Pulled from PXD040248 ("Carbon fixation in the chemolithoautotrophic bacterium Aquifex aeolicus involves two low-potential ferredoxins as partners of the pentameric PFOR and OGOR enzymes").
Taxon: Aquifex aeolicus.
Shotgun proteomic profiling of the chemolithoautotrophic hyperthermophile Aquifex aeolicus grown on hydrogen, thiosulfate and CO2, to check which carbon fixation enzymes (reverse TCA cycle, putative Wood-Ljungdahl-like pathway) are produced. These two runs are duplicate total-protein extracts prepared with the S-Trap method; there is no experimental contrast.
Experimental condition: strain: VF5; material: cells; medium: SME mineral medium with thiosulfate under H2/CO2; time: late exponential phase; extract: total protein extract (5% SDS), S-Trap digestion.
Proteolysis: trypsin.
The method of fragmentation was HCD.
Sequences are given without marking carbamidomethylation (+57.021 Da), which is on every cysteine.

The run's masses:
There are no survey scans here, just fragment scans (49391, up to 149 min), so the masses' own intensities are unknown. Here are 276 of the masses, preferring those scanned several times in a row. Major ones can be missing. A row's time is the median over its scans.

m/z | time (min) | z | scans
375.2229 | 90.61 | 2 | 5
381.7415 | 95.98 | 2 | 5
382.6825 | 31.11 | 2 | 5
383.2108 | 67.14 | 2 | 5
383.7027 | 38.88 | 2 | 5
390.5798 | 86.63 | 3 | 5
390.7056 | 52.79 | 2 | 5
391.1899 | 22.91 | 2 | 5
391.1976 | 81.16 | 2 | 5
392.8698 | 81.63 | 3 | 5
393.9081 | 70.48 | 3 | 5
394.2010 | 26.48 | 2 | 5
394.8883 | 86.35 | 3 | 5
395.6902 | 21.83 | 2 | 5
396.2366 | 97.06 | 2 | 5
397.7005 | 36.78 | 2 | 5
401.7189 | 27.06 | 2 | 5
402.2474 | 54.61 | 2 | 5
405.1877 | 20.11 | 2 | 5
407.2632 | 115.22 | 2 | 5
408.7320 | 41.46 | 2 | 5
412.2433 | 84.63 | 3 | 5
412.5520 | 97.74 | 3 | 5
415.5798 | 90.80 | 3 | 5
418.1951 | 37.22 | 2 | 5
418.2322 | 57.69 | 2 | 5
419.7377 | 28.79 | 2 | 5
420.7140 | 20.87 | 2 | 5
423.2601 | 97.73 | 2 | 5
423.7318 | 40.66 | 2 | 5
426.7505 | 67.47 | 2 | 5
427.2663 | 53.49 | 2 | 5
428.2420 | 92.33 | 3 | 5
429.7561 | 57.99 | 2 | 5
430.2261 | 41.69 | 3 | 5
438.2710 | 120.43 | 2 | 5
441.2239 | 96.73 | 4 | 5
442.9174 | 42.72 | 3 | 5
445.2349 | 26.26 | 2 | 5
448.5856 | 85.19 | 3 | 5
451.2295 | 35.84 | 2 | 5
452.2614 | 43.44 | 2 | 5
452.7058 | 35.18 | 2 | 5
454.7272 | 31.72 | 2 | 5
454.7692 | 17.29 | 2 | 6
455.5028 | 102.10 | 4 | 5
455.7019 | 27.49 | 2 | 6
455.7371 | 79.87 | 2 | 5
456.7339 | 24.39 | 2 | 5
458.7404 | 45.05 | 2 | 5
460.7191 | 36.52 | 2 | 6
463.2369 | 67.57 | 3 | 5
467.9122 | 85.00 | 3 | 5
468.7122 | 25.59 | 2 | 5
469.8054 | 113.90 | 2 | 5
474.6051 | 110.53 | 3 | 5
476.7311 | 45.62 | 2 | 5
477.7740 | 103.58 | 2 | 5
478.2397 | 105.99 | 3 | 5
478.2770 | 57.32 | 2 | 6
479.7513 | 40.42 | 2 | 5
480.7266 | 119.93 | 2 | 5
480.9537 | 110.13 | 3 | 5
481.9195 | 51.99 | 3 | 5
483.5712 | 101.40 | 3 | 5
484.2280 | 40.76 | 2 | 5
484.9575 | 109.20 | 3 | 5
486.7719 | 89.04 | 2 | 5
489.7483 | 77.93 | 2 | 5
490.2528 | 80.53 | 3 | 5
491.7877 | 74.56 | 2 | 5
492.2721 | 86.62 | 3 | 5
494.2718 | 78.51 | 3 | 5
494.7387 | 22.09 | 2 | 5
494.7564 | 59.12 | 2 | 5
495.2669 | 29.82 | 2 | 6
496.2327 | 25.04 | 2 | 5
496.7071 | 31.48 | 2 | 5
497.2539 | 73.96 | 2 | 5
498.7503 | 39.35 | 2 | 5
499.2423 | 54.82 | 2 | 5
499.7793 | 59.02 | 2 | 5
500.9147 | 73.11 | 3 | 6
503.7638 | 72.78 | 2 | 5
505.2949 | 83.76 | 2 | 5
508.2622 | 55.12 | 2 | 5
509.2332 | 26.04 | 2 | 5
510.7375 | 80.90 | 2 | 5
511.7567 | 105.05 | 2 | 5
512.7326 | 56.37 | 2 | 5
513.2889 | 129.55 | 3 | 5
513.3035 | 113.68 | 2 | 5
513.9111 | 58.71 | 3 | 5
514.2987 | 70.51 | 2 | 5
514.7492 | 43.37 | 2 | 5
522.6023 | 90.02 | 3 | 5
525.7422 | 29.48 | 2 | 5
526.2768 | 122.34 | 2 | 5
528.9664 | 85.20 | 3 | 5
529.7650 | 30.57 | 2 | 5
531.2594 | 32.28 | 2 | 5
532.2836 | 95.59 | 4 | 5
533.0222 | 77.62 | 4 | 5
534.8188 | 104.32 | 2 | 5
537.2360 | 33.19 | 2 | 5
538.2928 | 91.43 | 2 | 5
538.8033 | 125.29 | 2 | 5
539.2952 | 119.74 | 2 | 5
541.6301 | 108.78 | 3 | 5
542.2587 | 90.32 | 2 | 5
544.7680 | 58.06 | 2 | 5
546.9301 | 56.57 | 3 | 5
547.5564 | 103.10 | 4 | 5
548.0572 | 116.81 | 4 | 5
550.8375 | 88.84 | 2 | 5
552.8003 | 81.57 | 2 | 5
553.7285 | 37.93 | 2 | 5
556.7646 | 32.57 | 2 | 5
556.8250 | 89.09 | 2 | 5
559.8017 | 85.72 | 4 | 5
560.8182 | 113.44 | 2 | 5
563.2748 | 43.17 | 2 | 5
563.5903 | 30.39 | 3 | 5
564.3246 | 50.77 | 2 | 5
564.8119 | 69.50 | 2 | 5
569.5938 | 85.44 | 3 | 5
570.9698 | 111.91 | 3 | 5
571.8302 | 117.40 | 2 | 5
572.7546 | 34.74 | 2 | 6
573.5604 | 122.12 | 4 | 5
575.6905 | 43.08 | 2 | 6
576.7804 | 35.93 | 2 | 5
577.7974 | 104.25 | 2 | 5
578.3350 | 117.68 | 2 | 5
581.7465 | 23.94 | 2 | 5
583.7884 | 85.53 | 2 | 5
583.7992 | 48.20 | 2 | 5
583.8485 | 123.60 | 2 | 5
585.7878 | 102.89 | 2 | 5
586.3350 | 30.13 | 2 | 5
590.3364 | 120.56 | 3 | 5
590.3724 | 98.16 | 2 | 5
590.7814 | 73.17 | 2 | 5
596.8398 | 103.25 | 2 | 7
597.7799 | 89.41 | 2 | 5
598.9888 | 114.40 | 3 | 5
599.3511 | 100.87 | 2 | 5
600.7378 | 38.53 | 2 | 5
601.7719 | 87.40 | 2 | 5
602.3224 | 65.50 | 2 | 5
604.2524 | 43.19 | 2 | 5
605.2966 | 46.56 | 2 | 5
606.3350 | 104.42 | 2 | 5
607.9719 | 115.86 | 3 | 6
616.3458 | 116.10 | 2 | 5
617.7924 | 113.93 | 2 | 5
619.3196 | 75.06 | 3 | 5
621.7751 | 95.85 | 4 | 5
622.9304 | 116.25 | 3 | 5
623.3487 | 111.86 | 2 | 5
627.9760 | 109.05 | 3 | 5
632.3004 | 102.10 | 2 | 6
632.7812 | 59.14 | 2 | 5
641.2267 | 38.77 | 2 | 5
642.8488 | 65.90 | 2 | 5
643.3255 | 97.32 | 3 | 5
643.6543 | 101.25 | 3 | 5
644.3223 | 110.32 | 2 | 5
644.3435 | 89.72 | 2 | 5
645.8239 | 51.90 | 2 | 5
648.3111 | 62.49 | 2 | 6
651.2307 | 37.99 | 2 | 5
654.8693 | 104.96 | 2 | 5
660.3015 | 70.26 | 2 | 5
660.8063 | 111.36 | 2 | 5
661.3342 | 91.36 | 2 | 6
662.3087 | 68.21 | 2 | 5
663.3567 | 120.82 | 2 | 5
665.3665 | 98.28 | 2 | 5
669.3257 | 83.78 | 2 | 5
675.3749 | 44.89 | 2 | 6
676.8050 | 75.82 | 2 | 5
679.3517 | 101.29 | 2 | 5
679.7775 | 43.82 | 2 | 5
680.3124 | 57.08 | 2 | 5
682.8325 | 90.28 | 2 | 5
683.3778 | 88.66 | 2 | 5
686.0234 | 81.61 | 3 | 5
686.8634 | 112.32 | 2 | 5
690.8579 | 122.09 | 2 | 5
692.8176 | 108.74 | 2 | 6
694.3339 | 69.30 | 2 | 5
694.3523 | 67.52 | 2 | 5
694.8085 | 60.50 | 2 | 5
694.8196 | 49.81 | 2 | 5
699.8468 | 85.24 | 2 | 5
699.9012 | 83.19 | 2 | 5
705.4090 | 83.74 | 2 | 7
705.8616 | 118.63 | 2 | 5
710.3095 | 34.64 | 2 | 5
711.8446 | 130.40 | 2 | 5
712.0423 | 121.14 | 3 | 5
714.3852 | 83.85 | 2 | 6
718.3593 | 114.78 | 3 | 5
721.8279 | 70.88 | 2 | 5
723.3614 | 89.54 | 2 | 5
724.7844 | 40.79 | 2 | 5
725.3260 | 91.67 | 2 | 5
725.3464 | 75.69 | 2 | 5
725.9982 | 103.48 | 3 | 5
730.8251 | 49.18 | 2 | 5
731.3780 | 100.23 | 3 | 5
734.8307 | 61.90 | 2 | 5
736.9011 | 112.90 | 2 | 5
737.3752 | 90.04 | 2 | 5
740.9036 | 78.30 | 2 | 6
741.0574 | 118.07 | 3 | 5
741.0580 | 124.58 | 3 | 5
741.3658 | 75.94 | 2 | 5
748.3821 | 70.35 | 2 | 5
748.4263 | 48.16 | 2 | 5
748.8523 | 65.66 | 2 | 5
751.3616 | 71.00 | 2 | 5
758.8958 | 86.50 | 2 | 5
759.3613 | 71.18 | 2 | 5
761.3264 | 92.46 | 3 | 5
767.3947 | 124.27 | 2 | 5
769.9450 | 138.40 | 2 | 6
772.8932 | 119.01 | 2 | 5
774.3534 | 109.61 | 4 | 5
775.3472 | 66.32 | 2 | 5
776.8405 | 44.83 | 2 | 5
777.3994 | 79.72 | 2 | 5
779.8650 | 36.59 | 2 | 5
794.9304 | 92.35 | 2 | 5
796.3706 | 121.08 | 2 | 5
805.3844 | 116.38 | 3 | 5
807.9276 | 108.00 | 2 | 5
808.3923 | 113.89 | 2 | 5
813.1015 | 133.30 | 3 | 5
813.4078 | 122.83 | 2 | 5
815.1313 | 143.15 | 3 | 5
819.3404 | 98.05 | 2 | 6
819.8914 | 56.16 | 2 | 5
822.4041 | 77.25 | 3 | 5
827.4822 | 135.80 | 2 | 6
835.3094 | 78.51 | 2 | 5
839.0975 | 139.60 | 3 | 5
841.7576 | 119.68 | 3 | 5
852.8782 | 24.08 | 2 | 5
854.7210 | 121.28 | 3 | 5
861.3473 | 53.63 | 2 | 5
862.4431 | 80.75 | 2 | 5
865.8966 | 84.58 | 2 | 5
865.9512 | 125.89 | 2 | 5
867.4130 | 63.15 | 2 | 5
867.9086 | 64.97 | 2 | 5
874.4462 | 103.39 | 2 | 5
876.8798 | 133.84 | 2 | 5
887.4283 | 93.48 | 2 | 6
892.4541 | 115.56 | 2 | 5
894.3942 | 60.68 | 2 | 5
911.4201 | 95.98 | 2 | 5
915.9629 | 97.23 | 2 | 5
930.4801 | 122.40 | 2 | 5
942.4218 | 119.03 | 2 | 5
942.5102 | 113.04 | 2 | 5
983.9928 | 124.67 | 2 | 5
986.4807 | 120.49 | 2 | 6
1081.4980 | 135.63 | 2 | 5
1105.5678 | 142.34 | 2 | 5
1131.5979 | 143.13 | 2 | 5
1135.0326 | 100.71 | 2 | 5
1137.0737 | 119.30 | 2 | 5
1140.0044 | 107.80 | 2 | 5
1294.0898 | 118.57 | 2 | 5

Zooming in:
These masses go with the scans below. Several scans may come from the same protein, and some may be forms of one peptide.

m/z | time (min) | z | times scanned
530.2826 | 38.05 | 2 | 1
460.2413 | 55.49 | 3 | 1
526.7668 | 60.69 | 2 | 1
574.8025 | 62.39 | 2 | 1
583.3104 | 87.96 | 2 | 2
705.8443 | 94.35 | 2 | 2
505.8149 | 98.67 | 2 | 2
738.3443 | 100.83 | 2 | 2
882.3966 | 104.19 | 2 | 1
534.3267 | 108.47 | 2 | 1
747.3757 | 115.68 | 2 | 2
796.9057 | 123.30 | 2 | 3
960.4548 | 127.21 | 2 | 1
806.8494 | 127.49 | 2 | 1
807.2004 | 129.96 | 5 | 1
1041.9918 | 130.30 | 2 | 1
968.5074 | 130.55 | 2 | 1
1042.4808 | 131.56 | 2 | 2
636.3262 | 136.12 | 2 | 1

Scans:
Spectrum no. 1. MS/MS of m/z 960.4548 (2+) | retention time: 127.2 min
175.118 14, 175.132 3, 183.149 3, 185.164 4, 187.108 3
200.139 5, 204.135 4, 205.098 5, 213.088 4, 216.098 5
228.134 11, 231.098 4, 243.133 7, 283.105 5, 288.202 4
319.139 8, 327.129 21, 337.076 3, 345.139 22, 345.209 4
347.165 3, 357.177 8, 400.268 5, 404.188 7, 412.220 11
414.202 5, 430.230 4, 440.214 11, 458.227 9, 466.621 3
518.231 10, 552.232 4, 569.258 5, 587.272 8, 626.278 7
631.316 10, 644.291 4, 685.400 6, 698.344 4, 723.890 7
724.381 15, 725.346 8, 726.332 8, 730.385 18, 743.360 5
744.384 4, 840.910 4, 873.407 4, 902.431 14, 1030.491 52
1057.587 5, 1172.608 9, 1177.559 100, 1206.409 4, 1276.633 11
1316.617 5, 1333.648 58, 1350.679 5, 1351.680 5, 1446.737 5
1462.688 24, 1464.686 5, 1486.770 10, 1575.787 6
Likeliest peptide: ETNLEGVFAGGDVINGGDR (0.99)
Marked peaks: 175.118 -> y1, 200.139 -> internal-NL-CO, 213.088 -> b2-H2O, 216.098 -> internal-TN, 228.134 -> internal-NL, 231.098 -> b2, 243.133 -> internal-LE, 327.129 -> b3-H2O, 345.139 -> b3, 347.165 -> y3, 357.177 -> internal-NLE, 404.188 -> y4, 430.230 -> a4, 440.214 -> b4-H2O, 458.227 -> b4, 518.231 -> y5, 569.258 -> b5-H2O, 587.272 -> b5, 626.278 -> b6-H2O, 631.316 -> y6, 644.291 -> b6, 725.346 -> b7-H2O, 726.332 -> b7-NH3, 730.385 -> y7, 743.360 -> b7, 873.407 -> b8-NH3, 902.431 -> y9, 1030.491 -> y11, 1177.559 -> y12, 1276.633 -> y13, 1316.617 -> y14-NH3, 1333.648 -> y14, 1462.688 -> y15, 1575.787 -> y16

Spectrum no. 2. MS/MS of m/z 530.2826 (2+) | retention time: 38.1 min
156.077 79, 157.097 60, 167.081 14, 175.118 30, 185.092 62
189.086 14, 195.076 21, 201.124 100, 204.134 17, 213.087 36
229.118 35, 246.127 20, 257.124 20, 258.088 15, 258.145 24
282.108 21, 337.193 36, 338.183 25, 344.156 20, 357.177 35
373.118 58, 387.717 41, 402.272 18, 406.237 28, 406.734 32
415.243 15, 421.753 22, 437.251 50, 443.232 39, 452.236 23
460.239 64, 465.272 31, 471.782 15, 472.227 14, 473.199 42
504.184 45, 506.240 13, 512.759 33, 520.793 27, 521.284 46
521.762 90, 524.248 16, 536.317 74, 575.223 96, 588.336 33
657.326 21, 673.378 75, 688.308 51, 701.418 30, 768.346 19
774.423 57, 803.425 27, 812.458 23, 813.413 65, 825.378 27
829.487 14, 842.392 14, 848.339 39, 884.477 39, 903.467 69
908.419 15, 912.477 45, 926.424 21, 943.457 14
Likeliest peptide: GVETHVVYR (0.99)
Marked peaks: 157.097 -> b2, 175.118 -> y1, 258.145 -> a3, 337.193 -> y5^2, 338.183 -> y2, 387.717 -> y6^2, 437.251 -> y3, 443.232 -> b8^2, 452.236 -> y7^2, 506.240 -> b5-H2O, 521.284 -> parent-H2O^2, 521.762 -> parent-NH3^2, 524.248 -> b5, 536.317 -> y4, 673.378 -> y5, 774.423 -> y6, 903.467 -> y7

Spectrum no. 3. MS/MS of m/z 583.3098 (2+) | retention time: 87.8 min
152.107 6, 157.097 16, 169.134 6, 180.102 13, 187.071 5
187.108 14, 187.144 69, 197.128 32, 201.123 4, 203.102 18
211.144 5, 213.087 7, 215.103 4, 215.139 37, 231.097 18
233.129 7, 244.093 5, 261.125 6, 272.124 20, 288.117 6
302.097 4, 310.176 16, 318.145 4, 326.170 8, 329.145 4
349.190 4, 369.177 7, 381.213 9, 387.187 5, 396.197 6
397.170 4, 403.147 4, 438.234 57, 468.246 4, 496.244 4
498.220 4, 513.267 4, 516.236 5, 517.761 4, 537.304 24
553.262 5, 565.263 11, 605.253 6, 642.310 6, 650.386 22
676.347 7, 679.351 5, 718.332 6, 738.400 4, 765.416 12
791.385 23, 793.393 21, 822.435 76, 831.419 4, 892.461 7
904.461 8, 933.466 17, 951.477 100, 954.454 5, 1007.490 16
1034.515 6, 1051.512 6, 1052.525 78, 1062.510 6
Likeliest peptide: ITEGDLVGAYK (0.99)
Marked peaks: 157.097 -> internal-VG, 187.071 -> internal-EG, 187.144 -> a2, 197.128 -> b2-H2O, 203.102 -> internal-TE-CO, 213.087 -> internal-TE-H2O, 215.139 -> b2, 231.097 -> internal-TE, 288.117 -> internal-TEG, 302.097 -> internal-EGD, 310.176 -> y2, 326.170 -> b3-H2O, 381.213 -> y3, 403.147 -> internal-TEGD, 438.234 -> y4, 498.220 -> b5-H2O, 517.761 -> y10-H2O^2, 537.304 -> y5, 650.386 -> y6, 765.416 -> y7, 822.435 -> y8, 933.466 -> y9-H2O, 951.477 -> y9, 1034.515 -> y10-H2O, 1052.525 -> y10

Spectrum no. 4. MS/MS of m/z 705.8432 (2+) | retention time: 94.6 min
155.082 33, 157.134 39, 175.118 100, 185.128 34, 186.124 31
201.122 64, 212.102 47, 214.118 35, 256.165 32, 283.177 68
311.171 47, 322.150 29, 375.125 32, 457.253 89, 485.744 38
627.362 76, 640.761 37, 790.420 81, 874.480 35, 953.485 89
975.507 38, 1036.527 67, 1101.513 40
Likeliest peptide: PGGVM(+15.99)YYGIPNAR (0.99)
Marked peaks: 155.082 -> b2, 175.118 -> y1, 212.102 -> b3, 214.118 -> internal-GGV, 283.177 -> a4, 311.171 -> b4, 457.253 -> y4, 627.362 -> y6, 790.420 -> y7, 953.485 -> y8, 1036.527 -> y9-CH4SO

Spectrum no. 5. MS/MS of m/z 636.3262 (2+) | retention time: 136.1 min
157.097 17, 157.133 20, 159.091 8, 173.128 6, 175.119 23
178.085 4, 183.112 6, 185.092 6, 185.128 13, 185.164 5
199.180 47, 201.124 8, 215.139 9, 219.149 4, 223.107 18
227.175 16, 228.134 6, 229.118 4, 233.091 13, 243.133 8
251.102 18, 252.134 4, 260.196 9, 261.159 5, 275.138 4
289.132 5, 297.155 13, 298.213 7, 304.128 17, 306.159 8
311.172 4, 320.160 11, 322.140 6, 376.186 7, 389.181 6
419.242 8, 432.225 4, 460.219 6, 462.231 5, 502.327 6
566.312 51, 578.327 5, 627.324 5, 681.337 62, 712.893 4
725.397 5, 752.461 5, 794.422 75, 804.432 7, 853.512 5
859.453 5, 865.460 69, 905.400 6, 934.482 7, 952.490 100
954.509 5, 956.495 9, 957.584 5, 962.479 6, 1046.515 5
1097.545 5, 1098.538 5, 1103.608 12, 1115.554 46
Likeliest peptide: GVYSAIDFLMR (0.99)
Marked peaks: 157.097 -> b2, 157.133 -> internal-AI-CO, 175.119 -> y1, 185.128 -> internal-AI, 201.124 -> internal-ID-CO, 223.107 -> internal-YS-CO, 229.118 -> internal-ID, 233.091 -> internal-YS-H2O, 251.102 -> internal-YS, 261.159 -> internal-FL, 289.132 -> y2-NH3, 304.128 -> internal-YSA-H2O, 306.159 -> y2, 320.160 -> b3, 322.140 -> internal-YSA, 376.186 -> internal-IDF, 389.181 -> b4-H2O, 419.242 -> y3, 460.219 -> b5-H2O, 566.312 -> y4, 627.324 -> parent-H2O^2, 681.337 -> y5, 794.422 -> y6, 865.460 -> y7, 934.482 -> y8-H2O, 952.490 -> y8, 1115.554 -> y9
Likely co-fragmented peptide: LIALENFSYTHILELK/3 at m/z 635.36, with 227.175 -> b2, 260.196 -> y2, 298.213 -> b3, 752.461 -> y6, 853.512 -> y7, 1103.608 -> y9

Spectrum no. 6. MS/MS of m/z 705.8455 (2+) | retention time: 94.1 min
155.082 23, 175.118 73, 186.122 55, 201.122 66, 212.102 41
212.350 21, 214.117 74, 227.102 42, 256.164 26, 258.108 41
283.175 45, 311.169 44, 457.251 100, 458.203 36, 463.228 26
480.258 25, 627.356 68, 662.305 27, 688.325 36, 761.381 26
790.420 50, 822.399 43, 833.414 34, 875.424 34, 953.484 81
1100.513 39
The same precursor as scan 4 and at about the same time. Recurring here: that scan's b2, b3, b4, y1, y4, y6, y7 and y8.
Likeliest peptide: PGGVM(+15.99)YYGIPNAR (0.99)
Marked peaks: 155.082 -> b2, 175.118 -> y1, 212.102 -> b3, 214.117 -> internal-GGV, 283.175 -> a4, 311.169 -> b4, 457.251 -> y4, 458.203 -> b5, 627.356 -> y6, 790.420 -> y7, 953.484 -> y8, 1100.513 -> y9

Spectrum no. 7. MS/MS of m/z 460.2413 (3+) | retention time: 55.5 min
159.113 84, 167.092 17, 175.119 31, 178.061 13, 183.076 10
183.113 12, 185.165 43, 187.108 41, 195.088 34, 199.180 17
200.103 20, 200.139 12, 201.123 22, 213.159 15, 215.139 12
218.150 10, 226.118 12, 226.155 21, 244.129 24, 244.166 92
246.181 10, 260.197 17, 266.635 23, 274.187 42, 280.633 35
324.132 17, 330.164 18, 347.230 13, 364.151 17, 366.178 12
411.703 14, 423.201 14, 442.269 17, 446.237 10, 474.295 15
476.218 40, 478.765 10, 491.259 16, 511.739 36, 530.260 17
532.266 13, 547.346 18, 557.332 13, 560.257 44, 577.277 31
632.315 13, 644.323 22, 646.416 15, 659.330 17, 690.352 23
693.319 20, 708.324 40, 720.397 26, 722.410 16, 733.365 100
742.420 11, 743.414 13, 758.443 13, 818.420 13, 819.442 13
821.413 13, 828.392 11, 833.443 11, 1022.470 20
Likeliest peptide: GHEVHVYEALPK (0.99)
Marked peaks: 167.092 -> a2, 195.088 -> b2, 226.155 -> y2-H2O, 244.166 -> y2, 280.633 -> b5^2, 324.132 -> b3, 330.164 -> b6^2, 364.151 -> internal-YEA, 366.178 -> internal-HEV, 411.703 -> b7^2, 423.201 -> b4, 476.218 -> b8^2, 478.765 -> y8^2, 511.739 -> b9^2, 532.266 -> a5, 557.332 -> y5, 560.257 -> b5, 659.330 -> b6, 720.397 -> y6, 1022.470 -> b9

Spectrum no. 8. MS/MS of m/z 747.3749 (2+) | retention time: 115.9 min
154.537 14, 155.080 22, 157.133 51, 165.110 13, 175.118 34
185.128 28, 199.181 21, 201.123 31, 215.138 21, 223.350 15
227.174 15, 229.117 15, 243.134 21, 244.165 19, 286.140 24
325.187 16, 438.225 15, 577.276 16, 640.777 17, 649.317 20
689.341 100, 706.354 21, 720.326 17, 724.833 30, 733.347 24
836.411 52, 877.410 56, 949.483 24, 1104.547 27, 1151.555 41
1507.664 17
Likeliest peptide: ITQSDIFPSICGR (0.99)
Marked peaks: 175.118 -> y1, 215.138 -> b2, 325.187 -> b3-H2O, 689.341 -> y6, 836.411 -> y7, 949.483 -> y8, 1151.555 -> y10

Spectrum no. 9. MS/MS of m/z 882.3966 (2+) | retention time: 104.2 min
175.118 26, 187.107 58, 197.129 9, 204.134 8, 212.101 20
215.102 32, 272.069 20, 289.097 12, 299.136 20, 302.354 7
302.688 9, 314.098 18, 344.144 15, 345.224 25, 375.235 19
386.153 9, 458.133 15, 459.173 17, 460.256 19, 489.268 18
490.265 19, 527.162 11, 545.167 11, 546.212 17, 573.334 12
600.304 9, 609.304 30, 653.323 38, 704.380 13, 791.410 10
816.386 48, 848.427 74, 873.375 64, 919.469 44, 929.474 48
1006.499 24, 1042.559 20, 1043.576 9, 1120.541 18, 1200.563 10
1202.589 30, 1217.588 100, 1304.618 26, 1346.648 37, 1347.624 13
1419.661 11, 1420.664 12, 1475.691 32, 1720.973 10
Likeliest peptide: QCEGSCILYYDTVR (0.90)
Marked peaks: 175.118 -> y1, 272.069 -> b2-NH3, 289.097 -> b2, 375.235 -> y3, 458.133 -> b4-NH3, 490.265 -> y4, 545.167 -> b5-NH3, 653.323 -> y5, 816.386 -> y6, 873.375 -> parent-H2O^2, 929.474 -> y7, 1042.559 -> y8, 1202.589 -> y9, 1346.648 -> y11, 1475.691 -> y12

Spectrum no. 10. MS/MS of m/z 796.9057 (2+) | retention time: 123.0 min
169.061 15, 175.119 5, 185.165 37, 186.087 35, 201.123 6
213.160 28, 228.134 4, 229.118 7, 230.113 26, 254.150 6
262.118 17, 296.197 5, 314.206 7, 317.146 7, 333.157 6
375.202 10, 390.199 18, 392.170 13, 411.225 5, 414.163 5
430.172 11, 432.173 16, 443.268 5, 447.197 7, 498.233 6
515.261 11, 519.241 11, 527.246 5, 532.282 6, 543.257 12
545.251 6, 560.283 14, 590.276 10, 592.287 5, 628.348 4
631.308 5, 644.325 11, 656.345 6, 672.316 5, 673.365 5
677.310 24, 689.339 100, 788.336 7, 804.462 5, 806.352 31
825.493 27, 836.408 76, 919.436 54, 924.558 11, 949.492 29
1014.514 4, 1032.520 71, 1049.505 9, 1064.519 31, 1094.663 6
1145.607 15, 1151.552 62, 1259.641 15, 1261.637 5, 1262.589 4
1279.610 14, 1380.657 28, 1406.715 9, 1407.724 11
Compared with scan 8, this peptide measures about 99.06 Da heavier. Shared peaks include that scan's y1, y6, y7, y8 and y10. Shifted by that mass: that scan's b2 to 314.206 (b3 here).
Likeliest peptide: VITQSDIFPSICGR (0.99)
Marked peaks: 175.119 -> y1, 185.165 -> a2, 201.123 -> internal-SI, 213.160 -> b2, 229.118 -> internal-DI, 230.113 -> internal-TQ, 296.197 -> b3-H2O, 314.206 -> b3, 317.146 -> internal-TQS, 392.170 -> y3, 432.173 -> internal-TQSD, 592.287 -> y5, 631.308 -> y11-H2O^2, 644.325 -> b6, 672.316 -> y6-NH3, 689.339 -> y6, 836.408 -> y7, 949.492 -> y8, 1064.519 -> y9, 1151.552 -> y10, 1262.589 -> y11-NH3, 1279.610 -> y11, 1380.657 -> y12
Likely co-fragmented peptide: GQFNILLESAEGGEK/2 at m/z 796.40, with 186.087 -> b2, 333.157 -> b3, 390.199 -> y4, 447.197 -> b4, 519.241 -> y5, 560.283 -> b5, 590.276 -> y6, 673.365 -> b6, 677.310 -> y7, 806.352 -> y8, 919.436 -> y9, 1032.520 -> y10, 1145.607 -> y11, 1259.641 -> y12, 1406.715 -> y13

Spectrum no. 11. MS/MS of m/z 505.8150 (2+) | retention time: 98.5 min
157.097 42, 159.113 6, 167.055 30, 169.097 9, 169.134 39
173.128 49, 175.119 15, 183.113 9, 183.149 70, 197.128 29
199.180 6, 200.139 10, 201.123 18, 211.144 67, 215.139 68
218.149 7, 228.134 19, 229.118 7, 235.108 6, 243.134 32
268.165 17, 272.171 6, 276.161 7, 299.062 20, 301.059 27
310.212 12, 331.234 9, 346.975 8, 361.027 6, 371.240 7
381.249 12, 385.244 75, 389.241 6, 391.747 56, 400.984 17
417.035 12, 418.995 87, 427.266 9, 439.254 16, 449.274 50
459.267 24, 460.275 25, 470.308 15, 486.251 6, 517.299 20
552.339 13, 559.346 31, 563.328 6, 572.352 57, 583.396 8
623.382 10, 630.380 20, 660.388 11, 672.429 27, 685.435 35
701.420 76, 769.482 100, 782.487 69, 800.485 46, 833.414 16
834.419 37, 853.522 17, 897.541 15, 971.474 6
Likeliest peptide: LPVAIGALEK (0.99)
Marked peaks: 183.149 -> a2, 211.144 -> b2, 268.165 -> internal-PVA, 310.212 -> b3, 381.249 -> b4, 389.241 -> y3, 449.274 -> y9^2, 460.275 -> y4, 517.299 -> y5, 630.380 -> y6, 701.420 -> y7, 800.485 -> y8, 897.541 -> y9

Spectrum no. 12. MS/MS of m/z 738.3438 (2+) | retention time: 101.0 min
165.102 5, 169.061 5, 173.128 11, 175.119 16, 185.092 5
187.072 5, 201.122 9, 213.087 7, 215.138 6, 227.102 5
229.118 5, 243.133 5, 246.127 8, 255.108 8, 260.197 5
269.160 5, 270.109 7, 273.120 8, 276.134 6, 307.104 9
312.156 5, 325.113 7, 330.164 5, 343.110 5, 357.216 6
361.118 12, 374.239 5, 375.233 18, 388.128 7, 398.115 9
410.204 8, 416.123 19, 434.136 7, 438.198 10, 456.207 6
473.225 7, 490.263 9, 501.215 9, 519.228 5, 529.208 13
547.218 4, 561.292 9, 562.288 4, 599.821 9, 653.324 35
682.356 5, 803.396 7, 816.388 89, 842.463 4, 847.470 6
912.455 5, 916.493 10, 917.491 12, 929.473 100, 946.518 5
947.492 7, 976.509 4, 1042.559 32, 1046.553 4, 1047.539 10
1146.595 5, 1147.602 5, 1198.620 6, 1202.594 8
Relative to scan 9, this peptide measures about 288.11 Da lighter. The peaks in common include scan 9's y1, y3, y4, y5, y6, y7, y8 and y9.
Likeliest peptide: EGSCILYYDTVR (0.99)
Marked peaks: 169.061 -> b2-H2O, 173.128 -> internal-TV-CO, 175.119 -> y1, 187.072 -> b2, 201.122 -> internal-TV, 375.233 -> y3, 416.123 -> b4-H2O, 434.136 -> b4, 490.263 -> y4, 529.208 -> b5-H2O, 547.218 -> b5, 653.324 -> y5, 816.388 -> y6, 912.455 -> y7-NH3, 929.473 -> y7, 1042.559 -> y8, 1202.594 -> y9

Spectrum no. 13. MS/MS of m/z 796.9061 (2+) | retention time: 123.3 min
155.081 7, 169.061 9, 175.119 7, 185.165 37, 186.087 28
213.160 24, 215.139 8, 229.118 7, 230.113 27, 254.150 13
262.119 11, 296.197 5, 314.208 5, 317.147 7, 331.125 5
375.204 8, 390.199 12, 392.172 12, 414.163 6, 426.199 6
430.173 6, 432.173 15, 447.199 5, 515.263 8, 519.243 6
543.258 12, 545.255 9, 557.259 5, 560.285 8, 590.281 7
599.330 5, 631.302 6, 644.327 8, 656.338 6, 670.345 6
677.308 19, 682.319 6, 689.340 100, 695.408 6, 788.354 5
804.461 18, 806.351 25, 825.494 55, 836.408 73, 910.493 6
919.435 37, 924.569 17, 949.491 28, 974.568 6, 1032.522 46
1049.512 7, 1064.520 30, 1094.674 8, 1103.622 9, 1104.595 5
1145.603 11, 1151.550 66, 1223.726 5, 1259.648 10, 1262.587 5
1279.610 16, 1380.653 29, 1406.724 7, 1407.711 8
Same precursor as scan 10 and at about the same time. The peaks in common include that scan's y3, y6, y7, y8, y9, y10, y11 and y12.
Likeliest peptide: VITQSDIFPSICGR (0.99)
Marked peaks: 175.119 -> y1, 185.165 -> a2, 213.160 -> b2, 215.139 -> internal-IT, 229.118 -> internal-DI, 230.113 -> internal-TQ, 296.197 -> b3-H2O, 314.208 -> b3, 317.147 -> internal-TQS, 331.125 -> internal-QSD, 392.172 -> y3, 432.173 -> internal-TQSD, 631.302 -> y11-H2O^2, 644.327 -> b6, 682.319 -> y12-NH3^2, 689.340 -> y6, 836.408 -> y7, 949.491 -> y8, 1064.520 -> y9, 1151.550 -> y10, 1262.587 -> y11-NH3, 1279.610 -> y11, 1380.653 -> y12

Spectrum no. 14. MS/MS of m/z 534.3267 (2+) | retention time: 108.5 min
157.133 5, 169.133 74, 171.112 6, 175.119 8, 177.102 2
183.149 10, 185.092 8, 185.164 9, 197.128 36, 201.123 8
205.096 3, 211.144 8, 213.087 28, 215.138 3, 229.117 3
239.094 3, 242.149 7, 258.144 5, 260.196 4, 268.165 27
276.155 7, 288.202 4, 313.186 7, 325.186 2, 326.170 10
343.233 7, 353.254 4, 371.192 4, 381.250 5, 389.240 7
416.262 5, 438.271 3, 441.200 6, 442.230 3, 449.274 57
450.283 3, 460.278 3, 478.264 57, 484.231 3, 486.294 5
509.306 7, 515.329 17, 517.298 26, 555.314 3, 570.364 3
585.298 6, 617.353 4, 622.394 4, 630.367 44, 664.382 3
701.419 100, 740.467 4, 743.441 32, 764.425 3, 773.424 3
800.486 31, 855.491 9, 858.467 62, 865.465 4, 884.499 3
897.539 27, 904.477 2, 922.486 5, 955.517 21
Compared with scan 11, the neutral mass is about 57.02 Da heavier. Shared peaks include that scan's y3, y4, y5, y7, y8, y9 and y9^2. Shifted by that mass: that scan's b2 to 268.165 (b3 here), b4 to 438.271 (b5 here).
Likeliest peptide: GLPVAIGALEK (0.99)
Marked peaks: 171.112 -> b2, 242.149 -> internal-AIG, 258.144 -> y2-H2O, 268.165 -> b3, 276.155 -> y2, 313.186 -> internal-AIGA, 371.192 -> internal-GALE, 381.250 -> internal-LPVA, 389.240 -> y3, 438.271 -> b5, 449.274 -> y9^2, 460.278 -> y4, 509.306 -> internal-PVAIGA, 517.298 -> y5, 701.419 -> y7, 800.486 -> y8, 897.539 -> y9

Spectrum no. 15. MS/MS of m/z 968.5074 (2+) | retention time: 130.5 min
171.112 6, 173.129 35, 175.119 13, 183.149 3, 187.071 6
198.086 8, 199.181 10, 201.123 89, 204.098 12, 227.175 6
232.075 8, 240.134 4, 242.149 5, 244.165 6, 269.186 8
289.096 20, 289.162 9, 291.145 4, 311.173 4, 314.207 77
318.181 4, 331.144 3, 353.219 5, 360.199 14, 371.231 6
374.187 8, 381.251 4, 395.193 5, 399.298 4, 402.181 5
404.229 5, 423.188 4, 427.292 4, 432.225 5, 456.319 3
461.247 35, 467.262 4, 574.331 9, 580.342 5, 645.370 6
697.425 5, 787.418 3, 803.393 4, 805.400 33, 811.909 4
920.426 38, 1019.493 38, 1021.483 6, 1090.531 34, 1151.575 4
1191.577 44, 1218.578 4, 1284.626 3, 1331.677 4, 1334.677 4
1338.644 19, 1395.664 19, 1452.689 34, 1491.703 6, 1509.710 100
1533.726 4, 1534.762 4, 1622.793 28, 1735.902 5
Likeliest peptide: TVIIGGGFTAVDCAITANR (0.90)
Marked peaks: 171.112 -> internal-IG, 173.129 -> a2, 175.119 -> y1, 199.181 -> internal-II-CO, 201.123 -> b2, 227.175 -> internal-II, 232.075 -> internal-CA, 289.162 -> y2, 314.207 -> b3, 360.199 -> y3, 399.298 -> a4, 427.292 -> b4, 461.247 -> y4, 574.331 -> y5, 580.342 -> b7-H2O, 645.370 -> y6, 803.393 -> y16-NH3^2, 805.400 -> y7, 811.909 -> y16^2, 920.426 -> y8, 1019.493 -> y9, 1090.531 -> y10, 1191.577 -> y11, 1338.644 -> y12, 1395.664 -> y13, 1452.689 -> y14, 1491.703 -> y15-H2O, 1509.710 -> y15, 1622.793 -> y16

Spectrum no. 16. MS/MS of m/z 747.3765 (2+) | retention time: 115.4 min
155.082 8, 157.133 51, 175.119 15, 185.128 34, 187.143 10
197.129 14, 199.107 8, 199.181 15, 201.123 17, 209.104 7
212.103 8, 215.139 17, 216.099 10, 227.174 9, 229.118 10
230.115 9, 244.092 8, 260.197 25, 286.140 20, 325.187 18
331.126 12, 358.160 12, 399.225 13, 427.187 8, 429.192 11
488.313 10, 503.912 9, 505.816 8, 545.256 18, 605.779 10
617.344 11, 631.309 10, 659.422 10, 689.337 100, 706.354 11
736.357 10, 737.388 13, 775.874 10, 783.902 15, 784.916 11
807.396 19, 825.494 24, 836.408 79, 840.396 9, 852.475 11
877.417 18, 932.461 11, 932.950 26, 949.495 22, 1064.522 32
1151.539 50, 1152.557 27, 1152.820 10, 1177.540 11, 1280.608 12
The same precursor as scan 8 and at about the same time. Recurring here: scan 8's b2, y1, y6, y7, y8 and y10.
Likeliest peptide: ITQSDIFPSICGR (0.99)
Marked peaks: 175.119 -> y1, 187.143 -> a2, 197.129 -> b2-H2O, 201.123 -> internal-SI, 212.103 -> internal-TQ-H2O, 215.139 -> b2, 216.099 -> internal-QS, 229.118 -> internal-DI, 230.115 -> internal-TQ, 325.187 -> b3-H2O, 331.126 -> internal-QSD, 545.256 -> b5, 631.309 -> y11-H2O^2, 689.337 -> y6, 836.408 -> y7, 932.461 -> y8-NH3, 949.495 -> y8, 1064.522 -> y9, 1151.539 -> y10

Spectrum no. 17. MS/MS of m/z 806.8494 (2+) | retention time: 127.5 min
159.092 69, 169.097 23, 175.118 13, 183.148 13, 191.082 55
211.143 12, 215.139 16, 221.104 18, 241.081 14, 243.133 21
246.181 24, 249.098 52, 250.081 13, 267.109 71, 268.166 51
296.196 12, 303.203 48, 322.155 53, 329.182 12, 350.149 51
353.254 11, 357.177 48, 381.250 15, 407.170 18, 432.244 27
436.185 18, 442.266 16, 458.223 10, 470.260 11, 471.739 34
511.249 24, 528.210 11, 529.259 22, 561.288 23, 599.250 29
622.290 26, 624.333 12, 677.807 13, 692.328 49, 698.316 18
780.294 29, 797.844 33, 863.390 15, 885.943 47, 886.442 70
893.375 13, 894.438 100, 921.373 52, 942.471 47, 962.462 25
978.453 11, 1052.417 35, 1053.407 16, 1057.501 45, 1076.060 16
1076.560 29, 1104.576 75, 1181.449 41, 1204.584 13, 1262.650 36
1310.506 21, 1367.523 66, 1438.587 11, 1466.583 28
Likeliest peptide: (-17.03)-QEEWDHLMEEGVK (0.99)
Marked peaks: 159.092 -> imm W, 241.081 -> b2, 246.181 -> y2, 303.203 -> y3, 432.244 -> y4, 471.739 -> y8^2, 529.259 -> y9^2, 561.288 -> y5, 622.290 -> y10^2, 677.807 -> y11-H2O^2, 692.328 -> y6, 797.844 -> parent-H2O^2, 893.375 -> a7, 921.373 -> b7, 942.471 -> y8, 1052.417 -> b8, 1057.501 -> y9, 1181.449 -> b9, 1310.506 -> b10, 1367.523 -> b11, 1438.587 -> a12, 1466.583 -> b12

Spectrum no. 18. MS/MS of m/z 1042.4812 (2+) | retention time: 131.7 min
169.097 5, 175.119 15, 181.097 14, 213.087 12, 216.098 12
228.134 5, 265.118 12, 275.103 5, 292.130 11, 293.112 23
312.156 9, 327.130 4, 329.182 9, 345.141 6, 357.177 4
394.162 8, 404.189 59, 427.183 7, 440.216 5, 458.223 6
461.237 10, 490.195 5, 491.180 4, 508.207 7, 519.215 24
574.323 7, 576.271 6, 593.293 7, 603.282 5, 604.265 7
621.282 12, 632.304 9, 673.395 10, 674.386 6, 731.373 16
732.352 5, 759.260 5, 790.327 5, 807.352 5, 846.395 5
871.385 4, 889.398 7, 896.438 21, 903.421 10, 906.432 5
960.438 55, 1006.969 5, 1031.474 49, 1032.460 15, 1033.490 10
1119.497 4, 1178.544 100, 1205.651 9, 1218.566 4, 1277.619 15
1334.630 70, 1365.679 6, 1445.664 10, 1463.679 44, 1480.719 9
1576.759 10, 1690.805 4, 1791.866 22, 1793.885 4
Likeliest peptide: YETNLEGVFAGGDVIN(+0.98)GGDR (0.99)
Marked peaks: 175.119 -> y1, 216.098 -> internal-TN, 228.134 -> internal-NL, 265.118 -> a2, 275.103 -> b2-H2O, 293.112 -> b2, 327.130 -> internal-ETN-H2O, 329.182 -> internal-TNL, 345.141 -> internal-ETN, 357.177 -> internal-NLE, 394.162 -> b3, 404.189 -> y4, 458.223 -> internal-ETNL, 490.195 -> b4-H2O, 491.180 -> b4-NH3, 508.207 -> b4, 519.215 -> y5, 593.293 -> a5, 603.282 -> b5-H2O, 604.265 -> b5-NH3, 621.282 -> b5, 632.304 -> y6, 731.373 -> y7, 732.352 -> y15^2, 790.327 -> b7-NH3, 807.352 -> b7, 846.395 -> y8, 889.398 -> b8-NH3, 896.438 -> y18^2, 903.421 -> y9, 906.432 -> b8, 960.438 -> y10, 1031.474 -> y11, 1033.490 -> parent-H2O^2, 1178.544 -> y12, 1277.619 -> y13, 1334.630 -> y14, 1445.664 -> y15-H2O, 1463.679 -> y15, 1576.759 -> y16, 1690.805 -> y17, 1791.866 -> y18

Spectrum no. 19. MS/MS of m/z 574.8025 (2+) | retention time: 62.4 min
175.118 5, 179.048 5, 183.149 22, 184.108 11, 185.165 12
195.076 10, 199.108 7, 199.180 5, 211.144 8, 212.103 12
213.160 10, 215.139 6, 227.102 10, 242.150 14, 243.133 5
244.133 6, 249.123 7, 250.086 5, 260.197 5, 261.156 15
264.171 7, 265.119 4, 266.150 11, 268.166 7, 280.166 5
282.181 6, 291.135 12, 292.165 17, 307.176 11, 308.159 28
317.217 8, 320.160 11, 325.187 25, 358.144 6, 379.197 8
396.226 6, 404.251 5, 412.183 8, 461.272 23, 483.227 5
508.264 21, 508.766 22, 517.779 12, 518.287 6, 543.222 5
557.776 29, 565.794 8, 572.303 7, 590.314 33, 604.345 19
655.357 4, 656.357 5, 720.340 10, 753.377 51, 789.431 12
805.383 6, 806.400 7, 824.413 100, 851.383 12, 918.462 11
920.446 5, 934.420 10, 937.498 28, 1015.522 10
Likeliest peptide: NPIAYEGSGIK (0.99)
Marked peaks: 183.149 -> internal-PI-CO, 184.108 -> a2, 195.076 -> b2-NH3, 211.144 -> internal-PI, 212.103 -> b2, 260.197 -> y2, 282.181 -> internal-PIA, 307.176 -> b3-H2O, 308.159 -> b3-NH3, 317.217 -> y3, 325.187 -> b3, 379.197 -> b4-NH3, 396.226 -> b4, 404.251 -> y4, 461.272 -> y5, 517.779 -> y10^2, 565.794 -> parent-H2O^2, 572.303 -> y6-H2O, 590.314 -> y6, 753.377 -> y7, 806.400 -> y8-H2O, 824.413 -> y8, 937.498 -> y9

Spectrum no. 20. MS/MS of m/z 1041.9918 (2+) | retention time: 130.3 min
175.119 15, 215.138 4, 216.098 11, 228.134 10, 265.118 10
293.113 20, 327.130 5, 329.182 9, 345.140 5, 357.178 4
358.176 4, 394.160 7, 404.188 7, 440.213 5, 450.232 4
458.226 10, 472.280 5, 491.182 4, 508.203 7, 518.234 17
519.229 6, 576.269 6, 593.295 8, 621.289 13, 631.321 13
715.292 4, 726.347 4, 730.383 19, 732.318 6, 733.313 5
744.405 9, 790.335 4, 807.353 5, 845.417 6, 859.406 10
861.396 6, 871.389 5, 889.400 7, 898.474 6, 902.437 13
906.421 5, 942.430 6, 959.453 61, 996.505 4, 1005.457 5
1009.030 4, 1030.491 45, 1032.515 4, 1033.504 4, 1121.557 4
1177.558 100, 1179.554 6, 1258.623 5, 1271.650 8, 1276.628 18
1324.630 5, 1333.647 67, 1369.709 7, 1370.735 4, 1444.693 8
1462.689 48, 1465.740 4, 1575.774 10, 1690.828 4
Relative to scan 18, this peptide measures about 0.98 Da lighter. Shared peaks include that scan's b2, b3, b4, b5, b7, b8, y1 and y4. Moved by the same mass: that scan's y5 to 518.234, y6 to 631.321, y7 to 730.383, y8 to 845.417, y9 to 902.437.
Likeliest peptide: YETNLEGVFAGGDVINGGDR (0.99)
Marked peaks: 175.119 -> y1, 216.098 -> internal-TN, 228.134 -> internal-NL, 265.118 -> a2, 293.113 -> b2, 327.130 -> internal-ETN-H2O, 329.182 -> internal-TNL, 345.140 -> internal-ETN, 357.178 -> internal-NLE, 394.160 -> b3, 404.188 -> y4, 458.226 -> internal-ETNL, 491.182 -> b4-NH3, 508.203 -> b4, 518.234 -> y5, 593.295 -> a5, 621.289 -> b5, 631.321 -> y6, 730.383 -> y7, 732.318 -> b6-H2O, 807.353 -> b7, 845.417 -> y8, 889.400 -> b8-NH3, 902.437 -> y9, 906.421 -> b8, 942.430 -> y10-NH3, 959.453 -> y10, 1030.491 -> y11, 1177.558 -> y12, 1258.623 -> y13-H2O, 1276.628 -> y13, 1333.647 -> y14, 1444.693 -> y15-H2O, 1462.689 -> y15, 1575.774 -> y16

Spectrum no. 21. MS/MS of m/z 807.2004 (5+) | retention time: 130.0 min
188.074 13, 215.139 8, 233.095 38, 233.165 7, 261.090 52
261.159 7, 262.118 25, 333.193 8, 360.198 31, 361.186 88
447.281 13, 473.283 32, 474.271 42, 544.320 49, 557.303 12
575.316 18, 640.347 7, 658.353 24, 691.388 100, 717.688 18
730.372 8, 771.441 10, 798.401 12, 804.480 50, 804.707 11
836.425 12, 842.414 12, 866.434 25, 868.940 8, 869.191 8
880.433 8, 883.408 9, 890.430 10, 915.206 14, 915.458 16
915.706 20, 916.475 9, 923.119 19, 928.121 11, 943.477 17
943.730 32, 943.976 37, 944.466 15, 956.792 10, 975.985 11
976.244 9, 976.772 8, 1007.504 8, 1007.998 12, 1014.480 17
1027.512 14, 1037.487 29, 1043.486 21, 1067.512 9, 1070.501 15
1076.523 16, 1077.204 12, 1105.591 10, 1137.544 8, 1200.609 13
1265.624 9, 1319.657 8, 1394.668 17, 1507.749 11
Likeliest peptide: MELGEPDESGRPRPVPVPNSEHIIECDSVIFAIGQR with an M+1 precursor (0.85)
Marked peaks: 233.095 -> a2, 233.165 -> internal-IF-CO, 261.090 -> b2, 261.159 -> internal-IF, 360.198 -> y3, 473.283 -> y4, 544.320 -> y5, 691.388 -> y6, 804.480 -> y7, 915.458 -> b17-NH3^2, 943.976 -> y16^2, 1014.480 -> b27^3, 1043.486 -> b28^3, 1105.591 -> y10, 1137.544 -> b21^2, 1265.624 -> y11, 1394.668 -> y12, 1507.749 -> y13

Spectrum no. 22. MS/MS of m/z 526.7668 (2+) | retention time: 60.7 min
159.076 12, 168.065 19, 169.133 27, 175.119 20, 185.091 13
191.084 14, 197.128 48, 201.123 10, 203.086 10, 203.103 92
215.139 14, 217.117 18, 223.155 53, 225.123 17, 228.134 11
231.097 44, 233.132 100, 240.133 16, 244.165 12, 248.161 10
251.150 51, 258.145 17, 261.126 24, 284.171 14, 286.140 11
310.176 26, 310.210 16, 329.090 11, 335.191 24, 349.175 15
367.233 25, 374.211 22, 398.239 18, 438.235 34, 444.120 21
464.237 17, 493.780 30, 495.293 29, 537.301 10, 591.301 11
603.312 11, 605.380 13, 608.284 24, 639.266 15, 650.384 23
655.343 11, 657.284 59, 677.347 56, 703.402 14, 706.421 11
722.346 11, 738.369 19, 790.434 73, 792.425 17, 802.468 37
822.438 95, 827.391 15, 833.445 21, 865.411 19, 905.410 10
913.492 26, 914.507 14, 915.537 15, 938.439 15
Against scan 3, this peptide measures about 113.09 Da lighter. Shared peaks include that scan's y2, y4, y5, y6 and y8.
Likeliest peptide: TEGDLVGAYK (0.99)
Marked peaks: 203.103 -> a2, 228.134 -> internal-VGA, 231.097 -> b2, 286.140 -> internal-GDL, 310.176 -> y2, 374.211 -> y7-H2O^2, 438.235 -> y4, 537.301 -> y5, 650.384 -> y6, 822.438 -> y8

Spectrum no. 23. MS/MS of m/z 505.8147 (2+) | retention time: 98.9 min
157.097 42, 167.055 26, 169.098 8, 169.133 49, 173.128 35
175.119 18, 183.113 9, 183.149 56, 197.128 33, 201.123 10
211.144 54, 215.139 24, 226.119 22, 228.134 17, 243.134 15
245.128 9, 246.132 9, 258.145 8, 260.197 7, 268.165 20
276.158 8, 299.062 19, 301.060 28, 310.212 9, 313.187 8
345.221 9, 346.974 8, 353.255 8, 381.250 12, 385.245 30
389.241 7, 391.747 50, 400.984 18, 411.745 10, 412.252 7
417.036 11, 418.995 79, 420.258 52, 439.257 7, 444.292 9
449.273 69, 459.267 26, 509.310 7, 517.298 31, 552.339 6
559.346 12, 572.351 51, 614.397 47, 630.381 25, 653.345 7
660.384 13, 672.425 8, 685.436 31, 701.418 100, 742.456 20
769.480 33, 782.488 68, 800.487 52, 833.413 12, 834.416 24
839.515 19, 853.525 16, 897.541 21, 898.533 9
Same precursor as scan 11 and at about the same time. Shared peaks include scan 11's b4, y3, y5, y6, y7, y8, y9 and y9^2.
Likeliest peptide: LPVAIGALEK (0.99)
Marked peaks: 183.149 -> a2, 211.144 -> b2, 258.145 -> y2-H2O, 268.165 -> internal-PVA, 276.158 -> y2, 310.212 -> b3, 313.187 -> internal-AIGA, 353.255 -> a4, 381.250 -> b4, 389.241 -> y3, 449.273 -> y9^2, 509.310 -> internal-PVAIGA, 517.298 -> y5, 630.381 -> y6, 701.418 -> y7, 800.487 -> y8, 897.541 -> y9

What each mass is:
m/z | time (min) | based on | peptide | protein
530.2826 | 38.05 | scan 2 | GVETHVVYR | gltD
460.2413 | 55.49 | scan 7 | GHEVHVYEALPK | gltD
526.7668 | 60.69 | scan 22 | TEGDLVGAYK | gltD
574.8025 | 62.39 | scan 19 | NPIAYEGSGIK | gltD
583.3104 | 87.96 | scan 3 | ITEGDLVGAYK | gltD
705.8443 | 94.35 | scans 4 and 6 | PGGVM(+15.99)YYGIPNAR | gltD
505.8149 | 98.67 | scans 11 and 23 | LPVAIGALEK | gltD
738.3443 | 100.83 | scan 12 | EGSCILYYDTVR | gltD
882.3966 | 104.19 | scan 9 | QCEGSCILYYDTVR | gltD
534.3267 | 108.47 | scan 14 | GLPVAIGALEK | gltD
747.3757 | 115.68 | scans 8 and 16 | ITQSDIFPSICGR | gltD
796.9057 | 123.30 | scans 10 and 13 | VITQSDIFPSICGR | gltD
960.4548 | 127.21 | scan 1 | ETNLEGVFAGGDVINGGDR | gltD
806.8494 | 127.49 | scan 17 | (-17.03)-QEEWDHLMEEGVK | gltD
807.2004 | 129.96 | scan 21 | MELGEPDESGRPRPVPVPNSEHIIECDSVIFAIGQR with an M+1 precursor | gltD
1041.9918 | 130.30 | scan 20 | YETNLEGVFAGGDVINGGDR | gltD
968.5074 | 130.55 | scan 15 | TVIIGGGFTAVDCAITANR | gltD
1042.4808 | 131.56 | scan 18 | YETNLEGVFAGGDVIN(+0.98)GGDR | gltD
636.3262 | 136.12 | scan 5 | GVYSAIDFLMR | gltD

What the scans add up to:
- Scans 1, 2, 3, 4, 5, 6, 7, 8, 9, 10, 11, 12, 13, 14, 15, 16, 17, 18, 19, 20, 21, 22 and 23: 18 peptides of Glutamate synthase small subunit gltD (gltD, O67845). These scans cover residues 71-95, 102-115, 121-131, 176-200, 262-272, 294-312, 314-322, 332-344, 370-405, 407-417 and 430-449 of its 476 residues.